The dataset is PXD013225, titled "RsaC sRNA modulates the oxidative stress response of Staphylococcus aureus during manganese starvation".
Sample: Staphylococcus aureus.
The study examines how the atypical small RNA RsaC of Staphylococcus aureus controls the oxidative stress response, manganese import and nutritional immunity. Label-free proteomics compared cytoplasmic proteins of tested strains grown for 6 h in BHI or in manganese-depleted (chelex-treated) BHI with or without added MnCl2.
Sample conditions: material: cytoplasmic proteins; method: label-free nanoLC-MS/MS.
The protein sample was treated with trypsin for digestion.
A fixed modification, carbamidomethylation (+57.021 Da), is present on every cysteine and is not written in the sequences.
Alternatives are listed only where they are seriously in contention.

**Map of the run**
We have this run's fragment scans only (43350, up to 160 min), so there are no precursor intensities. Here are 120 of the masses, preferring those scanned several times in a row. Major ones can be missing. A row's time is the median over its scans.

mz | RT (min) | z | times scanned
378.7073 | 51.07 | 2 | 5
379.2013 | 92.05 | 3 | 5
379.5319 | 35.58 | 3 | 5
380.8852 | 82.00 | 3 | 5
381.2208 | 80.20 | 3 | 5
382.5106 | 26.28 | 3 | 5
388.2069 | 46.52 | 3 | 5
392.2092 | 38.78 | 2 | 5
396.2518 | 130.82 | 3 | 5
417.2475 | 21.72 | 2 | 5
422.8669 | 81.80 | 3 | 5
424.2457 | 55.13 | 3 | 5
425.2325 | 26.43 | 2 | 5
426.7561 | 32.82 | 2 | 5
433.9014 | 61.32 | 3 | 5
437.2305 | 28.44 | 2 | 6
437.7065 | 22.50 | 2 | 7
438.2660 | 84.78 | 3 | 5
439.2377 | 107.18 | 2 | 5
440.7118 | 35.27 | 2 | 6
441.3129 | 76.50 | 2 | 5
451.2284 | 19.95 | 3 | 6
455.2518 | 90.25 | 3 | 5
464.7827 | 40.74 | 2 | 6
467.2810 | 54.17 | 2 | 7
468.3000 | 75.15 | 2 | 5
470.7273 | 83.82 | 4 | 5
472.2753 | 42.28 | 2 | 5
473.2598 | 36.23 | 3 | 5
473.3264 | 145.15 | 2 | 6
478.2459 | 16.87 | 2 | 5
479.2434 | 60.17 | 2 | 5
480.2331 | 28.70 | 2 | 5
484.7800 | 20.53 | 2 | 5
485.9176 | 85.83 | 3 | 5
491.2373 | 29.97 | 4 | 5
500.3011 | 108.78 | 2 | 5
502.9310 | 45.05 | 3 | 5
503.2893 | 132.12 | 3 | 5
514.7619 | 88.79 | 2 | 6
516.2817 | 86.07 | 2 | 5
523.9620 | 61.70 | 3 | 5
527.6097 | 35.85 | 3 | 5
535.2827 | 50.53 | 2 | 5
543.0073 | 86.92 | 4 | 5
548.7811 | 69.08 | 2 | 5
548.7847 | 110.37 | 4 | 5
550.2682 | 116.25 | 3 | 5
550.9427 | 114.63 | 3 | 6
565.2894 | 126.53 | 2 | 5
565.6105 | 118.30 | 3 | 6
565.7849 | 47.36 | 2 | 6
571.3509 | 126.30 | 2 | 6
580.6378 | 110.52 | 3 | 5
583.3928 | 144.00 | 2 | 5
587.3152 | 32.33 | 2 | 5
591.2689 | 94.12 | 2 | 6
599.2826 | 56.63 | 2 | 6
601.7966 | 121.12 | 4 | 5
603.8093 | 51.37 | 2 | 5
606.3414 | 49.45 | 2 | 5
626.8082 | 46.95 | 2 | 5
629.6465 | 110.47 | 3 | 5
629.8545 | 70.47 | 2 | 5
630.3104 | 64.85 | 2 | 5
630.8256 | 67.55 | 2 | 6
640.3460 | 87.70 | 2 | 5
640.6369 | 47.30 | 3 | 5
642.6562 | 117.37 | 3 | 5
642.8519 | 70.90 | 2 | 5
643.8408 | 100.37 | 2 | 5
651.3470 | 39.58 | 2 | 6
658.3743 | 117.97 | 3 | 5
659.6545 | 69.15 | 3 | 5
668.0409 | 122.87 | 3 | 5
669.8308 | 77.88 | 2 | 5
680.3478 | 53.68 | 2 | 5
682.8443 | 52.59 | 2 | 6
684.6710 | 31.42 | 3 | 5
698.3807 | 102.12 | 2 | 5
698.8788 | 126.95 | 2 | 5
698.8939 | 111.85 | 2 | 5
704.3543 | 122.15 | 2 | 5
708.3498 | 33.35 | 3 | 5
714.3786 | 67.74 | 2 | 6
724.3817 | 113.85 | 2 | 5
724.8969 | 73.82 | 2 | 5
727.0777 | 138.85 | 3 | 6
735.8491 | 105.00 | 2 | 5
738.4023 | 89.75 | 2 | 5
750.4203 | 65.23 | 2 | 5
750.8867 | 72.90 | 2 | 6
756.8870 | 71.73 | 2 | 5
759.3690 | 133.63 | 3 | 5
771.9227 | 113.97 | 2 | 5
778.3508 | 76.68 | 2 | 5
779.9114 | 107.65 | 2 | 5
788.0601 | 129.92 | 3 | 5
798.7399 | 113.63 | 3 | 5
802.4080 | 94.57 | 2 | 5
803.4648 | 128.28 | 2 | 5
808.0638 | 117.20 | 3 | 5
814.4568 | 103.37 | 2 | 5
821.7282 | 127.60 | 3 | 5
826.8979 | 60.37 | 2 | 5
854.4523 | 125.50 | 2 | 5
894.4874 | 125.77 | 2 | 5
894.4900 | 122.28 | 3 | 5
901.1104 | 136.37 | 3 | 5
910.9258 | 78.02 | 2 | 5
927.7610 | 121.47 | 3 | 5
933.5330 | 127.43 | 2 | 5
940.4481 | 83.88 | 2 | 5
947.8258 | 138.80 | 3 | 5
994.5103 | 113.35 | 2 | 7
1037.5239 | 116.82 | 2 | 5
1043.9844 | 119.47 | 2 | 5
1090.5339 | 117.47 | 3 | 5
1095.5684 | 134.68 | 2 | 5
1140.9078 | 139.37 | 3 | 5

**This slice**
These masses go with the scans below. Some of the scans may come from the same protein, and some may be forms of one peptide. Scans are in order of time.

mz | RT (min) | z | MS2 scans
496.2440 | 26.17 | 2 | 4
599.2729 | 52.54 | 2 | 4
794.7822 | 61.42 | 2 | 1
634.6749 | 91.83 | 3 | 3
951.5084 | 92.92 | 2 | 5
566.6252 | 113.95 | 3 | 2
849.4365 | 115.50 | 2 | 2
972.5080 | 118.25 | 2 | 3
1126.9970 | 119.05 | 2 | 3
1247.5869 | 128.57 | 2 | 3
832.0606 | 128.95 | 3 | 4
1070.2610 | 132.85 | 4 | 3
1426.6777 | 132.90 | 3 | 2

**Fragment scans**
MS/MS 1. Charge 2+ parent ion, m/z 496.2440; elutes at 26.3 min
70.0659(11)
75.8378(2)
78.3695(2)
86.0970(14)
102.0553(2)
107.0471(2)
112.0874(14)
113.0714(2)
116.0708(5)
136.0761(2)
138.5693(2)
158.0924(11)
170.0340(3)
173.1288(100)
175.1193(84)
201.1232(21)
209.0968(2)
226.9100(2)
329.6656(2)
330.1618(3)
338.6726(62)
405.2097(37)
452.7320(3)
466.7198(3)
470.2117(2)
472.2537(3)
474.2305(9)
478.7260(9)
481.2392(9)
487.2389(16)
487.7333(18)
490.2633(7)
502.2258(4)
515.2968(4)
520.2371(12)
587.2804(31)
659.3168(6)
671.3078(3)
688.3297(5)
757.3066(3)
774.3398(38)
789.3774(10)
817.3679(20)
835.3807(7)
Match: SIDRDTER
How sure: 0.99
Could also be: none
Source protein: Small ribosomal subunit protein bS1 (rpsA, Q99U14)
Fragment matches:
* 175.12 = y1
* 405.21 = y3
* 520.24 = y4
* 338.67 = y5(2+)
* 452.73 = y7(2+)
* 201.12 = b2
* 472.25 = b4
* 587.28 = b5
* 688.33 = b6
* 817.37 = b7
* 158.09 = y1-NH3
* 502.23 = y4-H2O
* 659.32 = y5-NH3
* 329.67 = y5-H2O(2+)
* 330.16 = y5-NH3(2+)
* 774.34 = y6-NH3
* 671.31 = b6-NH3
* 173.13 = a2
* 789.38 = a7
* 487.24 = prec-H2O(2+)
* 487.73 = prec-NH3(2+)
* 86.10 = immonium L/I
* 102.06 = immonium E
* 112.09 = immonium R-NH3

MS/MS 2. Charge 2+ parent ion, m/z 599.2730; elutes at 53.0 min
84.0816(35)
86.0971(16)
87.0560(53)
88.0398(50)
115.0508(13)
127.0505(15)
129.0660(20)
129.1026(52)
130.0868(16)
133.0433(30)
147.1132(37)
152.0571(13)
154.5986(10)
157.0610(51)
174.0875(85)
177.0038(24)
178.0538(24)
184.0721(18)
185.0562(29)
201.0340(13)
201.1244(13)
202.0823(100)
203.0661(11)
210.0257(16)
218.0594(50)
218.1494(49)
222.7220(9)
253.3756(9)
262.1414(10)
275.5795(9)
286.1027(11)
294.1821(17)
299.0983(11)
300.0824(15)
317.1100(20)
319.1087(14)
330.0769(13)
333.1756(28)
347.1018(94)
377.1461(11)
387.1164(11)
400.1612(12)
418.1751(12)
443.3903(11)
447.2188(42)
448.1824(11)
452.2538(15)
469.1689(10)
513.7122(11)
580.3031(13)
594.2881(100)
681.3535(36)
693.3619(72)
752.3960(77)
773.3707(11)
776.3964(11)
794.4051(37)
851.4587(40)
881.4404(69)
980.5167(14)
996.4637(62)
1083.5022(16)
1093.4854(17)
Match: NSDSTVFNDAK
How sure: 0.99
Could also be: none
Source protein: Uncharacterized protein SAV1409 (SAV1409, Q99U78)
Fragment matches:
* 147.11 = y1
* 218.15 = y2
* 333.18 = y3
* 447.22 = y4
* 594.29 = y5
* 693.36 = y6
* 794.41 = y7
* 881.44 = y8
* 996.46 = y9
* 1083.50 = y10
* 202.08 = b2
* 317.11 = b3
* 129.10 = y1-H2O
* 130.09 = y1-NH3
* 201.12 = y2-NH3
* 776.40 = y7-H2O
* 184.07 = b2-H2O
* 185.06 = b2-NH3
* 299.10 = b3-H2O
* 300.08 = b3-NH3
* 387.12 = b4-NH3
* 87.06 = a1
* 174.09 = a2
* 203.07 = internal-SD
* 377.15 = internal-FND
* 448.18 = internal-FNDA
* 84.08 = immonium K-NH3
* 88.04 = immonium D
Probable second peptide in the scan: CGEVATQSAFK/2 at m/z 599.28, with b2 218.06, y2 294.18, b3 347.10, y4 452.25, y6 681.35, y7 752.40, y8 851.46

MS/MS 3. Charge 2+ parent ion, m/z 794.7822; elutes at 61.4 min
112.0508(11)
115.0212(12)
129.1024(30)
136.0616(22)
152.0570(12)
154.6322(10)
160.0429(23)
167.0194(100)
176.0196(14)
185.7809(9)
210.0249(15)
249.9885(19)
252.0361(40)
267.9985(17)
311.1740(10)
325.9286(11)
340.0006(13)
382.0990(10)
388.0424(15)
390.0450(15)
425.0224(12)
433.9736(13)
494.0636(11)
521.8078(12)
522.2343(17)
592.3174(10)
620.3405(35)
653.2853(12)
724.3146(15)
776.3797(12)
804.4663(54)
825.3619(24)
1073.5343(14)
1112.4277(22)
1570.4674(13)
Match: unknown

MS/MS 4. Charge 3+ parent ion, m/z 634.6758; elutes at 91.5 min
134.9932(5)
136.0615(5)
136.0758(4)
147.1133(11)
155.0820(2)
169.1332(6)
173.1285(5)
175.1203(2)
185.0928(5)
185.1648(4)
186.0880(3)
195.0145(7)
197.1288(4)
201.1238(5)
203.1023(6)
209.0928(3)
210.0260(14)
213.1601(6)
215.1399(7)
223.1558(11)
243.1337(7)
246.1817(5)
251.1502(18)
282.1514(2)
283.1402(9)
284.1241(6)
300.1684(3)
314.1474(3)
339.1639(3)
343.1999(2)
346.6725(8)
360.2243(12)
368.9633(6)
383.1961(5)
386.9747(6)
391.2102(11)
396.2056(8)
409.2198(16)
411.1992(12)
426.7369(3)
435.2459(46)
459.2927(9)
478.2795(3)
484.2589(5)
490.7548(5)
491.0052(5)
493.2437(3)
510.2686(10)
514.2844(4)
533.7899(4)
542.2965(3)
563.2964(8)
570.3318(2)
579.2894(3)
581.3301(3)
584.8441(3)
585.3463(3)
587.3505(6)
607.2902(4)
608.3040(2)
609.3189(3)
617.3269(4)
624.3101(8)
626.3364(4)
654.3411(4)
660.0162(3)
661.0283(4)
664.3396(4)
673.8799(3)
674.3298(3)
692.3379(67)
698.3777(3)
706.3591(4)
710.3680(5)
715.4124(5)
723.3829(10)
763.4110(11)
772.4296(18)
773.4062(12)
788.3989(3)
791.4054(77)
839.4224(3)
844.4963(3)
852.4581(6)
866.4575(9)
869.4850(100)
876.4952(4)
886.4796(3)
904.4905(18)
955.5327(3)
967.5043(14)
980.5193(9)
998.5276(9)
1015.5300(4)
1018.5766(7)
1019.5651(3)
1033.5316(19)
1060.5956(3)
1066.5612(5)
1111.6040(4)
Match: HIGTPGEVLEPGQQVNVK
How sure: 0.99
Could also be: none
Source protein: Small ribosomal subunit protein bS1 (rpsA, Q99U14)
Fragment matches:
* 147.11 = y1
* 246.18 = y2
* 360.22 = y3
* 459.29 = y4
* 587.35 = y5
* 715.41 = y6
* 772.43 = y7
* 869.49 = y8
* 435.25 = y8(2+)
* 998.53 = y9
* 1111.60 = y10
* 251.15 = b2
* 409.22 = b4
* 563.30 = b6
* 282.15 = b6(2+)
* 692.34 = b7
* 346.67 = b7(2+)
* 791.41 = b8
* 396.21 = b8(2+)
* 904.49 = b9
* 1033.53 = b10
* 343.20 = y3-NH3
* 698.38 = y6-NH3
* 852.46 = y8-NH3
* 426.74 = y8-NH3(2+)
* 980.52 = y9-H2O
* 391.21 = b4-H2O
* 674.33 = b7-H2O
* 886.48 = b9-H2O
* 1015.53 = b10-H2O
* 223.16 = a2
* 664.34 = a7
* 763.41 = a8
* 876.50 = a9
* 155.08 = internal-PG
* 185.16 = internal-VL-CO
* 186.09 = internal-GQ
* 213.16 = internal-VL
* 215.14 = internal-LE-CO
* 243.13 = internal-LE
* 283.14 = internal-PGQ
* 284.12 = internal-PGE
* 314.15 = internal-GQQ
* 383.20 = internal-PGEV
* 411.20 = internal-PGQQ
* 510.27 = internal-PGQQV
* 624.31 = internal-PGQQVN

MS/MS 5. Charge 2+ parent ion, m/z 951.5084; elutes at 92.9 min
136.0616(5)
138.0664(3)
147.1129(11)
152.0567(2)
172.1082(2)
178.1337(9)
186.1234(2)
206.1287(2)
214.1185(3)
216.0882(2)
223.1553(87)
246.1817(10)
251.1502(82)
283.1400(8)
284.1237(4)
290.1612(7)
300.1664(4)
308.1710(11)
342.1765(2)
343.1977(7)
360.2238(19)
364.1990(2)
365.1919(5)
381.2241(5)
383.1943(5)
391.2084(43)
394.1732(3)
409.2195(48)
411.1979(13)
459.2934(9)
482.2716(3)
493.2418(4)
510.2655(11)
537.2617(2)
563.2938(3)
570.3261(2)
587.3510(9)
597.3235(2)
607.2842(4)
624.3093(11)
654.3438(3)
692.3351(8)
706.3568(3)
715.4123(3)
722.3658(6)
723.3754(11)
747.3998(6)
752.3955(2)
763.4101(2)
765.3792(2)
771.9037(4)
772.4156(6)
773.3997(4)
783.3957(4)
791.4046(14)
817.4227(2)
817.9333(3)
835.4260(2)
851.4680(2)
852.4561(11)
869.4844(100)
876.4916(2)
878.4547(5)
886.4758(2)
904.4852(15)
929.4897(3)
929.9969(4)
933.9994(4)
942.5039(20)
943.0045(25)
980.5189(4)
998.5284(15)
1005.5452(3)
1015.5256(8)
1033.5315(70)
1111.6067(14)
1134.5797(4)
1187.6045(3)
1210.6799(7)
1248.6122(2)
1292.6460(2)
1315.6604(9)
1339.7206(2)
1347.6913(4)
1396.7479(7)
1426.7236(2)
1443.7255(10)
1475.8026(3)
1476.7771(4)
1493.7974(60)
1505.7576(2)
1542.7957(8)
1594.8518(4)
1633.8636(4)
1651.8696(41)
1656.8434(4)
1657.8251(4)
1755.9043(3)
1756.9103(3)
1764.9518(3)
The same neutral mass as scan 4, at another charge. Recurring here: scan 4's y2, y3, y4, y5, y6, y8, y9 and y10.
Match: HIGTPGEVLEPGQQVNVK
How sure: 0.99
Could also be: none
Source protein: Small ribosomal subunit protein bS1 (rpsA, Q99U14)
Fragment matches:
* 147.11 = y1
* 246.18 = y2
* 360.22 = y3
* 459.29 = y4
* 587.35 = y5
* 715.41 = y6
* 869.48 = y8
* 998.53 = y9
* 1111.61 = y10
* 1210.68 = y11
* 1339.72 = y12
* 1396.75 = y13
* 1493.80 = y14
* 747.40 = y14(2+)
* 1594.85 = y15
* 1651.87 = y16
* 1764.95 = y17
* 251.15 = b2
* 308.17 = b3
* 409.22 = b4
* 563.29 = b6
* 692.34 = b7
* 791.40 = b8
* 904.49 = b9
* 1033.53 = b10
* 1187.60 = b12
* 1315.66 = b13
* 1443.73 = b14
* 722.37 = b14(2+)
* 1542.80 = b15
* 771.90 = b15(2+)
* 1656.84 = b16
* 1755.90 = b17
* 878.45 = b17(2+)
* 343.20 = y3-NH3
* 570.33 = y5-NH3
* 852.46 = y8-NH3
* 980.52 = y9-H2O
* 1476.78 = y14-NH3
* 1633.86 = y16-H2O
* 290.16 = b3-H2O
* 391.21 = b4-H2O
* 773.40 = b8-H2O
* 886.48 = b9-H2O
* 1015.53 = b10-H2O
* 223.16 = a2
* 381.22 = a4
* 763.41 = a8
* 876.49 = a9
* 942.50 = prec-H2O(2+)
* 186.12 = internal-VN-CO
* 214.12 = internal-VN
* 283.14 = internal-PGQ
* 284.12 = internal-PGE
* 342.18 = internal-QVN
* 383.19 = internal-PGEV
* 411.20 = internal-PGQQ
* 510.27 = internal-PGQQV
* 624.31 = internal-PGQQVN
* 943.00 = prec-H2O(2+) 13C
* 1756.91 = b17 13C

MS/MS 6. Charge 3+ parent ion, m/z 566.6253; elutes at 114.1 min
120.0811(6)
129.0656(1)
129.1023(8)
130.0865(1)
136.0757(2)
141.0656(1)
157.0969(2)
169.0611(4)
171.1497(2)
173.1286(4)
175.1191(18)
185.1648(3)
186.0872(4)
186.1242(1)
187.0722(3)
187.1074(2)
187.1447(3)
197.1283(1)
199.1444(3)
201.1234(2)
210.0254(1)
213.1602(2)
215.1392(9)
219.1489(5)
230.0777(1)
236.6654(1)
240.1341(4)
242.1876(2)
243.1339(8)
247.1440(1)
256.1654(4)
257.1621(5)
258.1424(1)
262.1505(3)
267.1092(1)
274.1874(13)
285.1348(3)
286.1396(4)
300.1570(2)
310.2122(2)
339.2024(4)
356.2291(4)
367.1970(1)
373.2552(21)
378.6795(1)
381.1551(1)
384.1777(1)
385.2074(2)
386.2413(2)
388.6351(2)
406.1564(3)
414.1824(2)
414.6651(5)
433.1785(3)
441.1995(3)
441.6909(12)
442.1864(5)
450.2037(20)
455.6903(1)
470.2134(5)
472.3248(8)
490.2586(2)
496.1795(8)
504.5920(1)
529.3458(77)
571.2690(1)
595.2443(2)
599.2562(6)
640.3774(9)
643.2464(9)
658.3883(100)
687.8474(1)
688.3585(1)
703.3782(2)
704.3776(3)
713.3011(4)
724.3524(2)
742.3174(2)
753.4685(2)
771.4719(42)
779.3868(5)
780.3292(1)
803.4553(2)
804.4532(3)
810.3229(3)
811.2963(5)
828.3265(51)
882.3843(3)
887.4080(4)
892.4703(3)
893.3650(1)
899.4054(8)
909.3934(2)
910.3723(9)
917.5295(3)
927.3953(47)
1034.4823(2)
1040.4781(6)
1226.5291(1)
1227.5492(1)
Match: GQFHENDVIEGVVVR
How sure: 0.99
Could also be: none
Source protein: Small ribosomal subunit protein bS1 (rpsA, Q99U14)
Fragment matches:
* 175.12 = y1
* 274.19 = y2
* 373.26 = y3
* 472.32 = y4
* 236.67 = y4(2+)
* 529.35 = y5
* 658.39 = y6
* 771.47 = y7
* 386.24 = y7(2+)
* 186.09 = b2
* 470.21 = b4
* 599.26 = b5
* 713.30 = b6
* 828.33 = b7
* 414.67 = b7(2+)
* 927.40 = b8
* 1040.48 = b9
* 257.16 = y2-NH3
* 356.23 = y3-NH3
* 640.38 = y6-H2O
* 753.47 = y7-H2O
* 169.06 = b2-NH3
* 810.32 = b7-H2O
* 811.30 = b7-NH3
* 406.16 = b7-NH3(2+)
* 910.37 = b8-NH3
* 455.69 = b8-NH3(2+)
* 899.41 = a8
* 129.10 = internal-GV-CO
* 157.10 = internal-GV
* 171.15 = internal-VV-CO
* 185.16 = internal-VI-CO
* 187.07 = internal-EG
* 199.14 = internal-VV
* 213.16 = internal-VI
* 215.14 = internal-IE-CO
* 230.08 = internal-ND
* 243.13 = internal-IE
* 256.17 = internal-GVV
* 267.11 = internal-HE
* 285.13 = internal-FH
* 286.14 = internal-EGV
* 300.16 = internal-IEG
* 385.21 = internal-EGVV
* 496.18 = internal-HEND
* 120.08 = immonium F

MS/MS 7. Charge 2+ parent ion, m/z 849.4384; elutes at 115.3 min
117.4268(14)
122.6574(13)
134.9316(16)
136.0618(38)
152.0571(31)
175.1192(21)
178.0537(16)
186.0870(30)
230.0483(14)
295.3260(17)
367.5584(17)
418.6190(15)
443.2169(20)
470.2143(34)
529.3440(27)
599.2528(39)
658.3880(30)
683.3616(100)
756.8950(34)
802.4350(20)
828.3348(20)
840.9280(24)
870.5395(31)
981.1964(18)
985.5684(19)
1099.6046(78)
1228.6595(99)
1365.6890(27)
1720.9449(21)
The same neutral mass as scan 6, in a different charge state. Recurring here: that scan's b2, b4, b5, b7, y1, y5 and y6.
Match: GQFHENDVIEGVVVR
How sure: 0.99
Could also be: none
Source protein: Small ribosomal subunit protein bS1 (rpsA, Q99U14)
Fragment matches:
* 175.12 = y1
* 529.34 = y5
* 658.39 = y6
* 870.54 = y8
* 985.57 = y9
* 1099.60 = y10
* 1228.66 = y11
* 683.36 = y12(2+)
* 756.90 = y13(2+)
* 186.09 = b2
* 470.21 = b4
* 599.25 = b5
* 828.33 = b7
* 840.93 = prec-NH3(2+)

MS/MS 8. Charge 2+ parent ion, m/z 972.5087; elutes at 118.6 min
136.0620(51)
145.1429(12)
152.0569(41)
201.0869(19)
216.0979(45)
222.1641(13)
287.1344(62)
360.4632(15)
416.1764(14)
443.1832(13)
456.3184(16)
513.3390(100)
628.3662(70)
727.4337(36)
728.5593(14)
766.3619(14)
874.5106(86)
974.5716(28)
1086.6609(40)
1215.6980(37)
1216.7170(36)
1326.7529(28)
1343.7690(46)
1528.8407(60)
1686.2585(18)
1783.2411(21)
Match: TNAEGQQEIVFVDGPVIK
How sure: 0.99
Could also be: none
Source protein: Uncharacterized protein SAV1409 (SAV1409, Q99U78)
Fragment matches:
* 456.32 = y4
* 513.34 = y5
* 628.37 = y6
* 727.43 = y7
* 874.51 = y8
* 1086.66 = y10
* 1215.70 = y11
* 1343.77 = y12
* 1528.84 = y14
* 216.10 = b2
* 287.13 = b3
* 416.18 = b4
* 201.09 = internal-AE

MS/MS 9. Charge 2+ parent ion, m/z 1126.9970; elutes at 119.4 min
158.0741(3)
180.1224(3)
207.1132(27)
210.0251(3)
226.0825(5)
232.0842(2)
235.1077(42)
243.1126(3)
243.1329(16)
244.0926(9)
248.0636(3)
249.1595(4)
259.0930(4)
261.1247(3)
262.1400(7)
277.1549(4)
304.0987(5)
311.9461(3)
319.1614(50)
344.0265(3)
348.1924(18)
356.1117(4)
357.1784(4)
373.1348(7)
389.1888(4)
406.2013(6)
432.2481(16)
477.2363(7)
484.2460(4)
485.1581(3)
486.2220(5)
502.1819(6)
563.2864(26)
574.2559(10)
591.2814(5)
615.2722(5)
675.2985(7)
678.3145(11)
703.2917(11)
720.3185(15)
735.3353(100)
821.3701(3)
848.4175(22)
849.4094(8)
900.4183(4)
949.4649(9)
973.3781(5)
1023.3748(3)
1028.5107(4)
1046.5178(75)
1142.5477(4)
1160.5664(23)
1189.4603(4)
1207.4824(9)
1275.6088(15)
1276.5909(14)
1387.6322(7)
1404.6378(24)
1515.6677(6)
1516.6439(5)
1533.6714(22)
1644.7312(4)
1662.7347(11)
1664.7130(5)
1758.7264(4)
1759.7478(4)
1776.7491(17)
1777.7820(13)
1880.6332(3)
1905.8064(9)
Match: AYLENEEEDNPTIGDMIGDK
How sure: 0.99
Could also be: none
Source protein: Small ribosomal subunit protein bS1 (rpsA, Q99U14)
Fragment matches:
* 262.14 = y2
* 319.16 = y3
* 432.25 = y4
* 563.29 = y5
* 678.31 = y6
* 735.34 = y7
* 848.42 = y8
* 949.46 = y9
* 1046.52 = y10
* 1160.57 = y11
* 1275.61 = y12
* 1404.64 = y13
* 1533.67 = y14
* 1662.73 = y15
* 1776.75 = y16
* 1905.81 = y17
* 235.11 = b2
* 348.19 = b3
* 477.24 = b4
* 591.28 = b5
* 720.32 = b6
* 1207.48 = b10
* 1028.51 = y10-H2O
* 1142.55 = y11-H2O
* 1515.67 = y14-H2O
* 1516.64 = y14-NH3
* 1644.73 = y15-H2O
* 1758.73 = y16-H2O
* 1759.75 = y16-NH3
* 574.26 = b5-NH3
* 703.29 = b6-NH3
* 1189.46 = b10-H2O
* 207.11 = a2
* 226.08 = internal-EN-H2O
* 243.13 = internal-LE
* 244.09 = internal-EN
* 249.16 = internal-YL-CO
* 259.09 = internal-EE
* 277.15 = internal-YL
* 304.10 = internal-GDM
* 357.18 = internal-LEN
* 373.13 = internal-ENE
* 406.20 = internal-YLE
* 486.22 = internal-LENE
* 502.18 = internal-ENEE

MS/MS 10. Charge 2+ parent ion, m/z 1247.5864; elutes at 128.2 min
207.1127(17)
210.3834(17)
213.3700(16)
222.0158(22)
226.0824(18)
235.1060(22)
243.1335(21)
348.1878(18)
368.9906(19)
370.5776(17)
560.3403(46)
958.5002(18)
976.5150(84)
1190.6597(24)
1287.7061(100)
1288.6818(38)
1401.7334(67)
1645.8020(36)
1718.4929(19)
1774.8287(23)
Relative to scan 9, the neutral mass is about 241.18 Da heavier. Shared peaks include scan 9's b2 and b3. Shifted by that mass: scan 9's y3 to 560.34 (y5 here), y7 to 976.52 (y9 here), y9 to 1190.66 (y11 here), y10 to 1287.71 (y12 here), y11 to 1401.73 (y13 here).
Match: AYLENEEEDNPTIGDMIGDKLK
How sure: 0.90
Could also be: none
Source protein: Small ribosomal subunit protein bS1 (rpsA, Q99U14)
Fragment matches:
* 560.34 = y5
* 976.52 = y9
* 1190.66 = y11
* 1287.71 = y12
* 1401.73 = y13
* 1645.80 = y15
* 1774.83 = y16
* 235.11 = b2
* 348.19 = b3
* 958.50 = y9-H2O
* 207.11 = a2
* 243.13 = internal-LE

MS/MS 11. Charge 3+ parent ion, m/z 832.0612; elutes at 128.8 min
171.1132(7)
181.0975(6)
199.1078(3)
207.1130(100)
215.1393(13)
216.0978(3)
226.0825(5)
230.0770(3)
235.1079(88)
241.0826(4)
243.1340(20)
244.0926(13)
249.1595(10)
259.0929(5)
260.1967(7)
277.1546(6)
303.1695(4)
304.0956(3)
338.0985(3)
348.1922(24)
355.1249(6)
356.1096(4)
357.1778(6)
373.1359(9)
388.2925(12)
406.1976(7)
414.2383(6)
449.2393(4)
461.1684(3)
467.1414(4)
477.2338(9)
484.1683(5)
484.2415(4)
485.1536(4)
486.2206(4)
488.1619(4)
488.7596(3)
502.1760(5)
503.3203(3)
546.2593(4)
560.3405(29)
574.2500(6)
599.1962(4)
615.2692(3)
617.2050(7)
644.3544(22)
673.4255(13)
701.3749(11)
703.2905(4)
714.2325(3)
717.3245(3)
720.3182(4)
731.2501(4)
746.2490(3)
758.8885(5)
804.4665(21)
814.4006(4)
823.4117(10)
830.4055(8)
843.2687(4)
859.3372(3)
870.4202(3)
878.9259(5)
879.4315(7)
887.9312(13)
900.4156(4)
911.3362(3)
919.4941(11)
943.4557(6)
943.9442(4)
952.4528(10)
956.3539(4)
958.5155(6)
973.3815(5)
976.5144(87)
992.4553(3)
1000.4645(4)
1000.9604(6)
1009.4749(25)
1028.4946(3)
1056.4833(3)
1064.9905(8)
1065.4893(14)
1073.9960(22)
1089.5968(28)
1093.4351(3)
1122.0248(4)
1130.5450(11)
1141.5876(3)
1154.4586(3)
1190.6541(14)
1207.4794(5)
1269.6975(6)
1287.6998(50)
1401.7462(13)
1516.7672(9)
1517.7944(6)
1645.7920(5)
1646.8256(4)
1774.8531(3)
The same neutral mass as scan 10, in a different charge state. Shared peaks include scan 10's b2, b3, y5, y9, y11, y12, y13 and y16.
Match: AYLENEEEDNPTIGDMIGDKLK
How sure: 0.99
Could also be: none
Source protein: Small ribosomal subunit protein bS1 (rpsA, Q99U14)
Fragment matches:
* 260.20 = y2
* 388.29 = y3
* 503.32 = y4
* 560.34 = y5
* 673.43 = y6
* 804.47 = y7
* 919.49 = y8
* 976.51 = y9
* 488.76 = y9(2+)
* 1089.60 = y10
* 1190.65 = y11
* 1287.70 = y12
* 644.35 = y12(2+)
* 1401.75 = y13
* 701.37 = y13(2+)
* 1516.77 = y14
* 758.89 = y14(2+)
* 823.41 = y15(2+)
* 1774.85 = y16
* 887.93 = y16(2+)
* 952.45 = y17(2+)
* 1009.47 = y18(2+)
* 1074.00 = y19(2+)
* 1130.55 = y20(2+)
* 235.11 = b2
* 348.19 = b3
* 477.23 = b4
* 720.32 = b6
* 1093.44 = b9
* 1207.48 = b10
* 1269.70 = y12-H2O
* 814.40 = y15-H2O(2+)
* 878.93 = y16-H2O(2+)
* 943.46 = y17-H2O(2+)
* 943.94 = y17-NH3(2+)
* 1000.46 = y18-H2O(2+)
* 1000.96 = y18-NH3(2+)
* 1064.99 = y19-H2O(2+)
* 1065.49 = y19-NH3(2+)
* 1122.02 = y20-NH3(2+)
* 574.25 = b5-NH3
* 703.29 = b6-NH3
* 207.11 = a2
* 449.24 = a4
* 171.11 = internal-IG
* 181.10 = internal-PT-H2O
* 199.11 = internal-PT
* 215.14 = internal-TI
* 216.10 = internal-EN-CO
* 226.08 = internal-EN-H2O
* 230.08 = internal-DN
* 241.08 = internal-EE-H2O
* 243.13 = internal-LE
* 244.09 = internal-EN
* 249.16 = internal-YL-CO
* 259.09 = internal-EE
* 277.15 = internal-YL
* 304.10 = internal-GDM
* 355.12 = internal-ENE-H2O
* 357.18 = internal-LEN
* 373.14 = internal-ENE
* 406.20 = internal-YLE
* 414.24 = internal-IGDK
* 484.24 = internal-PTIGD
* 486.22 = internal-LENE
* 488.16 = internal-EEDN
* 502.18 = internal-ENEE
* 879.43 = y16-H2O(2+) 13C

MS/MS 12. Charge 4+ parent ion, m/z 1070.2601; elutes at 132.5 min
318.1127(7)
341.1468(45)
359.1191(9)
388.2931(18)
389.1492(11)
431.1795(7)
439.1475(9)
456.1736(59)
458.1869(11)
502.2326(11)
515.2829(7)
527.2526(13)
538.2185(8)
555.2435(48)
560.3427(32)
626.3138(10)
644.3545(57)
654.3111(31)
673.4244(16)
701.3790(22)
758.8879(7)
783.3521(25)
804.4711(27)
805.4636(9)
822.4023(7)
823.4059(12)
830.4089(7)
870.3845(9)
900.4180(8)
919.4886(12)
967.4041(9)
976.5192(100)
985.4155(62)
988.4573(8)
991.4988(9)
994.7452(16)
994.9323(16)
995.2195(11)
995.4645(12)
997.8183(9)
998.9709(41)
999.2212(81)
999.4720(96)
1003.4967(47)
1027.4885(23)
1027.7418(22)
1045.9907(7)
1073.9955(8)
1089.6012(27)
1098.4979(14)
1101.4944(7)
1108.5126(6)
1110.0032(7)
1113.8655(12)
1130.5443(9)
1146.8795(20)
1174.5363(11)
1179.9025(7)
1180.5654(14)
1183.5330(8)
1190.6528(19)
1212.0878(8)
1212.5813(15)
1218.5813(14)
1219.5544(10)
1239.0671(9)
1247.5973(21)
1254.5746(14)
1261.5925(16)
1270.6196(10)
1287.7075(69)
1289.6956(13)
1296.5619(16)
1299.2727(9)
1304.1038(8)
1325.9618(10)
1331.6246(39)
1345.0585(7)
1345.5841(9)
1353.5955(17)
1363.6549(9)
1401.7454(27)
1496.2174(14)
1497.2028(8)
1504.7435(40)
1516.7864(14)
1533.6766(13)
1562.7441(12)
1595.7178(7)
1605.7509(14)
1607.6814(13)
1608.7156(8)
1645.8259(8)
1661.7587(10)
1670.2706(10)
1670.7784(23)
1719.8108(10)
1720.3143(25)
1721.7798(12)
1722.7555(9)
Against scan 11, the neutral mass is about 1783.85 Da heavier. The peaks in common include that scan's y12(2+), y13, y13(2+), y14, y14(2+), y15(2+), y19(2+) and y20(2+).
Match: ATLPNEDVVESDPSTTKAYLENEEEDNPTIGDMIGDKLK
How sure: 0.99
Could also be: none
Source protein: Small ribosomal subunit protein bS1 (rpsA, Q99U14)
Fragment matches:
* 388.29 = y3
* 560.34 = y5
* 673.42 = y6
* 804.47 = y7
* 919.49 = y8
* 976.52 = y9
* 1089.60 = y10
* 1190.65 = y11
* 1287.71 = y12
* 644.35 = y12(2+)
* 1401.75 = y13
* 701.38 = y13(2+)
* 1516.79 = y14
* 758.89 = y14(2+)
* 1645.83 = y15
* 823.41 = y15(2+)
* 1074.00 = y19(2+)
* 1130.54 = y20(2+)
* 1212.09 = y21(2+)
* 1247.60 = y22(2+)
* 1504.74 = y27(2+)
* 1003.50 = y27(3+)
* 1605.75 = y29(2+)
* 1670.27 = y30(2+)
* 1113.87 = y30(3+)
* 1719.81 = y31(2+)
* 1146.88 = y31(3+)
* 1179.90 = y32(3+)
* 1299.27 = y35(3+)
* 1331.62 = y36(3+)
* 998.97 = y36(4+)
* 626.31 = b6
* 1239.07 = y22-NH3(2+)
* 1496.22 = y27-NH3(2+)
* 1661.76 = y30-NH3(2+)
* 822.40 = b8-H2O
* 341.15 = internal-PNE
* 359.12 = internal-NED
* 431.18 = internal-VESD
* 456.17 = internal-PNED
* 458.19 = internal-NEDV
* 515.28 = internal-PSTTK
* 555.24 = internal-PNEDV
* 654.31 = internal-PNEDVV
* 999.22 = y36(4+) 13C
* 999.47 = y36(4+) 13C2
* 1212.58 = y21(2+) 13C
* 1670.78 = y30(2+) 13C
* 1720.31 = y31(2+) 13C

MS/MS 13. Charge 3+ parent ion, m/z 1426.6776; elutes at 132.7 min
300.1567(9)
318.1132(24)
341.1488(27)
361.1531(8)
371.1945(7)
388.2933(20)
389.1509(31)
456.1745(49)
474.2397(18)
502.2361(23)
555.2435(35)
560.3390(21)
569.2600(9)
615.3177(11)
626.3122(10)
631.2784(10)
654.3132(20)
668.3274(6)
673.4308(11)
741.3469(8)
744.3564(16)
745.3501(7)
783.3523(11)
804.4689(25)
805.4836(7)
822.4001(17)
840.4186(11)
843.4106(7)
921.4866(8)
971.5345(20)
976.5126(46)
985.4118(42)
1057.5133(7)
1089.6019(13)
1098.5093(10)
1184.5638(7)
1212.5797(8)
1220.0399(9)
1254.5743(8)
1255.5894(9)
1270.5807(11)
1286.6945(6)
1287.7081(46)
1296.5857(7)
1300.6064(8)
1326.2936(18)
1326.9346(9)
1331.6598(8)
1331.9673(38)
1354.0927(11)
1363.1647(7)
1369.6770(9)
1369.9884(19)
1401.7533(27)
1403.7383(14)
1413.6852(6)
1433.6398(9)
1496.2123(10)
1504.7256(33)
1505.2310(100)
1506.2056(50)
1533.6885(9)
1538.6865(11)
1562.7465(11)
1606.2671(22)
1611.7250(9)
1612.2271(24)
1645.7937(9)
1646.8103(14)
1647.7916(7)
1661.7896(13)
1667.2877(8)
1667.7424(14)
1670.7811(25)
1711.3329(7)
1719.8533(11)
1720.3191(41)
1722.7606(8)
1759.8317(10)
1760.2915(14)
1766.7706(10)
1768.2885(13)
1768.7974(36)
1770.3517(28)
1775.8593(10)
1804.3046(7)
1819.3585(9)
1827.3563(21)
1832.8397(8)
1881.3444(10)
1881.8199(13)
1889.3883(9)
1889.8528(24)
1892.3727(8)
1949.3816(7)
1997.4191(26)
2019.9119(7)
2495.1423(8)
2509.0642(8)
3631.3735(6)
Same neutral mass as scan 12, in a different charge state and at about the same time. The peaks in common include that scan's y6, y7, y9, y10, y12, y13, y15 and y27(2+).
Match: ATLPNEDVVESDPSTTKAYLENEEEDNPTIGDMIGDKLK
How sure: 0.90
Could also be: none
Source protein: Small ribosomal subunit protein bS1 (rpsA, Q99U14)
Fragment matches:
* 388.29 = y3
* 560.34 = y5
* 673.43 = y6
* 804.47 = y7
* 976.51 = y9
* 1089.60 = y10
* 1287.71 = y12
* 1401.75 = y13
* 1645.79 = y15
* 1504.73 = y27(2+)
* 626.31 = b6
* 741.35 = b7
* 840.42 = b8
* 1270.58 = b12
* 1496.21 = y27-NH3(2+)
* 1661.79 = y30-NH3(2+)
* 822.40 = b8-H2O
* 1538.69 = b15-NH3
* 1057.51 = b20-H2O(2+)
* 341.15 = internal-PNE
* 456.17 = internal-PNED
* 555.24 = internal-PNEDV
* 654.31 = internal-PNEDVV
* 1505.23 = y27(2+) 13C
* 1646.81 = y15 13C

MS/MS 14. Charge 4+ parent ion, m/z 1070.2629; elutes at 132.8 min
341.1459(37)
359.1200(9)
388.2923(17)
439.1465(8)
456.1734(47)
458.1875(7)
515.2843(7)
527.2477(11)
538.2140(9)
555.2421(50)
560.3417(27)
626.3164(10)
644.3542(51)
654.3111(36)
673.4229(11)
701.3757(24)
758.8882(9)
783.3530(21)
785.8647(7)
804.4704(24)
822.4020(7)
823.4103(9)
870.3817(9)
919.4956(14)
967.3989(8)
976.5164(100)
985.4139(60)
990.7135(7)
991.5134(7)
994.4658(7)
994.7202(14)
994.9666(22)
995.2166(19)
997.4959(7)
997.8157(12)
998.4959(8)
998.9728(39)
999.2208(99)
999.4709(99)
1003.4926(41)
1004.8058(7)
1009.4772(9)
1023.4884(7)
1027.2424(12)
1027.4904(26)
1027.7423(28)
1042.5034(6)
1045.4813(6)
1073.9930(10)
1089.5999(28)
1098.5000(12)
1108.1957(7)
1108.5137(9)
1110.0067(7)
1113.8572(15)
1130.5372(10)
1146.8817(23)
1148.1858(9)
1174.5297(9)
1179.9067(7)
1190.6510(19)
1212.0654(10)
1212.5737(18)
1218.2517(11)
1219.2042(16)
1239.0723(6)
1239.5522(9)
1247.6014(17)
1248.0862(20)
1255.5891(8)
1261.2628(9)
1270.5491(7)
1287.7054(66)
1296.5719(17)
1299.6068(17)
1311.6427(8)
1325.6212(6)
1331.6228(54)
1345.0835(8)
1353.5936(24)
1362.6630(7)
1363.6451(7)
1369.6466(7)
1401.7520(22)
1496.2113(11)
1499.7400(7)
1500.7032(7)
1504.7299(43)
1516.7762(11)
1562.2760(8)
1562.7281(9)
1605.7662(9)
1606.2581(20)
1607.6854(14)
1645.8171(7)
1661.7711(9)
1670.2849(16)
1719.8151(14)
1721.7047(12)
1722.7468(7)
Same precursor as scan 12 and at about the same time. The peaks in common include that scan's y29(2+), y30(2+), y30(3+), y31(2+), y31(3+), y32(3+), y36(3+) and y36(4+).
Match: ATLPNEDVVESDPSTTKAYLENEEEDNPTIGDMIGDKLK
How sure: 0.99
Could also be: none
Source protein: Small ribosomal subunit protein bS1 (rpsA, Q99U14)
Fragment matches:
* 388.29 = y3
* 560.34 = y5
* 673.42 = y6
* 804.47 = y7
* 919.50 = y8
* 976.52 = y9
* 1089.60 = y10
* 1190.65 = y11
* 1287.71 = y12
* 644.35 = y12(2+)
* 1401.75 = y13
* 701.38 = y13(2+)
* 1516.78 = y14
* 758.89 = y14(2+)
* 1645.82 = y15
* 823.41 = y15(2+)
* 1009.48 = y18(2+)
* 1073.99 = y19(2+)
* 1130.54 = y20(2+)
* 1212.07 = y21(2+)
* 1247.60 = y22(2+)
* 1311.64 = y23(2+)
* 1504.73 = y27(2+)
* 1003.49 = y27(3+)
* 1605.77 = y29(2+)
* 1670.28 = y30(2+)
* 1113.86 = y30(3+)
* 1719.82 = y31(2+)
* 1146.88 = y31(3+)
* 1179.91 = y32(3+)
* 1218.25 = y33(3+)
* 1261.26 = y34(3+)
* 1331.62 = y36(3+)
* 998.97 = y36(4+)
* 1027.24 = y37(4+)
* 626.32 = b6
* 1499.74 = y14-NH3
* 1239.07 = y22-NH3(2+)
* 1496.21 = y27-NH3(2+)
* 1661.77 = y30-NH3(2+)
* 822.40 = b8-H2O
* 341.15 = internal-PNE
* 359.12 = internal-NED
* 456.17 = internal-PNED
* 458.19 = internal-NEDV
* 515.28 = internal-PSTTK
* 555.24 = internal-PNEDV
* 654.31 = internal-PNEDVV
* 999.22 = y36(4+) 13C
* 999.47 = y36(4+) 13C2
* 1027.49 = y37(4+) 13C
* 1027.74 = y37(4+) 13C2
* 1212.57 = y21(2+) 13C
* 1606.26 = y29(2+) 13C

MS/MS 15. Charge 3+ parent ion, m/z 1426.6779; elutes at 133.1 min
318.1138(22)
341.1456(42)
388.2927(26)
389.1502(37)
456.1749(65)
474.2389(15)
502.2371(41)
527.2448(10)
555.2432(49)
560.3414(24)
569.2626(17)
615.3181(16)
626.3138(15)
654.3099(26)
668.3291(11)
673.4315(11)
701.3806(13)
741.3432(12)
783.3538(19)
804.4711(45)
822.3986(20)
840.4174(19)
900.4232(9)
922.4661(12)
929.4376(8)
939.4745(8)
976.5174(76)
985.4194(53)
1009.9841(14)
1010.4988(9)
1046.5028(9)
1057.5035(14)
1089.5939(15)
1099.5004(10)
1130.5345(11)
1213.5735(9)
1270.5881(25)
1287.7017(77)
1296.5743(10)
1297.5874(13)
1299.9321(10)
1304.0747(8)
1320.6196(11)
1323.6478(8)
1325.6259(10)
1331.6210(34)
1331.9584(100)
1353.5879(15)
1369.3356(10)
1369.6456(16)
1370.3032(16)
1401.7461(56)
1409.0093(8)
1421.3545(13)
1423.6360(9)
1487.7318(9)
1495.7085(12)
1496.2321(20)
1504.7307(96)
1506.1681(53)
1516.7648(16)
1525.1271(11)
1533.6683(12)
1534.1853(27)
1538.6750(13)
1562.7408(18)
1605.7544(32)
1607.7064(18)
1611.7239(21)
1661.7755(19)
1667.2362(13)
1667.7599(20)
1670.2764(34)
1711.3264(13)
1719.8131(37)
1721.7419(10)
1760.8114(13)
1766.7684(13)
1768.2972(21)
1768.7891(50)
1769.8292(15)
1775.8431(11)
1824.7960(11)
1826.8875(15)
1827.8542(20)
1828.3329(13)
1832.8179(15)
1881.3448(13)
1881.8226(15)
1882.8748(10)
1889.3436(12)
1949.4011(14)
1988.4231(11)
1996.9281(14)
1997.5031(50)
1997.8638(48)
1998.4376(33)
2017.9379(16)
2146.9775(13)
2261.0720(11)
Same neutral mass as scan 12, at another charge. The peaks in common include that scan's y13(2+), y14, y20(2+), y27(2+), y29(2+), y30(2+), y31(2+) and y36(3+).
Match: ATLPNEDVVESDPSTTKAYLENEEEDNPTIGDMIGDKLK
How sure: 0.99
Could also be: none
Source protein: Small ribosomal subunit protein bS1 (rpsA, Q99U14)
Fragment matches:
* 388.29 = y3
* 560.34 = y5
* 673.43 = y6
* 804.47 = y7
* 976.52 = y9
* 1089.59 = y10
* 1287.70 = y12
* 1401.75 = y13
* 701.38 = y13(2+)
* 1516.76 = y14
* 2017.94 = y18
* 2146.98 = y19
* 1130.53 = y20(2+)
* 1504.73 = y27(2+)
* 1605.75 = y29(2+)
* 1670.28 = y30(2+)
* 1719.81 = y31(2+)
* 1826.89 = y33(2+)
* 1996.93 = y36(2+)
* 1331.62 = y36(3+)
* 626.31 = b6
* 741.34 = b7
* 840.42 = b8
* 939.47 = b9
* 1270.59 = b12
* 1009.98 = b19(2+)
* 2261.07 = b21
* 1495.71 = y27-H2O(2+)
* 1496.23 = y27-NH3(2+)
* 1661.78 = y30-NH3(2+)
* 1711.33 = y31-NH3(2+)
* 1760.81 = y32-NH3(2+)
* 1882.87 = y34-NH3(2+)
* 1988.42 = y36-NH3(2+)
* 822.40 = b8-H2O
* 922.47 = b9-NH3
* 1538.68 = b15-NH3
* 1057.50 = b20-H2O(2+)
* 341.15 = internal-PNE
* 456.17 = internal-PNED
* 555.24 = internal-PNEDV
* 654.31 = internal-PNEDVV
* 1331.96 = y36(3+) 13C

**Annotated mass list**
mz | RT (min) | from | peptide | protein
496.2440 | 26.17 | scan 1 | SIDRDTER | rpsA
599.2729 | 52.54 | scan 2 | NSDSTVFNDAK | SAV1409
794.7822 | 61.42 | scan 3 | not assigned | -
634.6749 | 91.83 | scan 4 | HIGTPGEVLEPGQQVNVK | rpsA
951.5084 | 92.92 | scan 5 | HIGTPGEVLEPGQQVNVK | rpsA
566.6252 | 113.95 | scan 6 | GQFHENDVIEGVVVR | rpsA
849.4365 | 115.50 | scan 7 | GQFHENDVIEGVVVR | rpsA
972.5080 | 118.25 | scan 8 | TNAEGQQEIVFVDGPVIK | SAV1409
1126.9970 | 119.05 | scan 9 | AYLENEEEDNPTIGDMIGDK | rpsA
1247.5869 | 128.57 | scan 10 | AYLENEEEDNPTIGDMIGDKLK | rpsA
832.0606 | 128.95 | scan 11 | AYLENEEEDNPTIGDMIGDKLK | rpsA
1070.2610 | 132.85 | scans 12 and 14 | ATLPNEDVVESDPSTTKAYLENEEEDNPTIGDMIGDKLK | rpsA
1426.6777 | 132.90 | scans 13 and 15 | ATLPNEDVVESDPSTTKAYLENEEEDNPTIGDMIGDKLK | rpsA

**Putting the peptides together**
- Scans 1, 4, 5, 6, 7, 9, 10, 11, 12, 13, 14 and 15: 6 peptides of Small ribosomal subunit protein bS1 (rpsA, Q99U14). These scans cover residues 249-256, 274-288, 315-332 and 349-387 of its 391 residues.
- Scans 2 and 8: 2 peptides of Uncharacterized protein SAV1409 (SAV1409, Q99U78). These scans cover residues 8-18 and 74-91 of its 263 residues.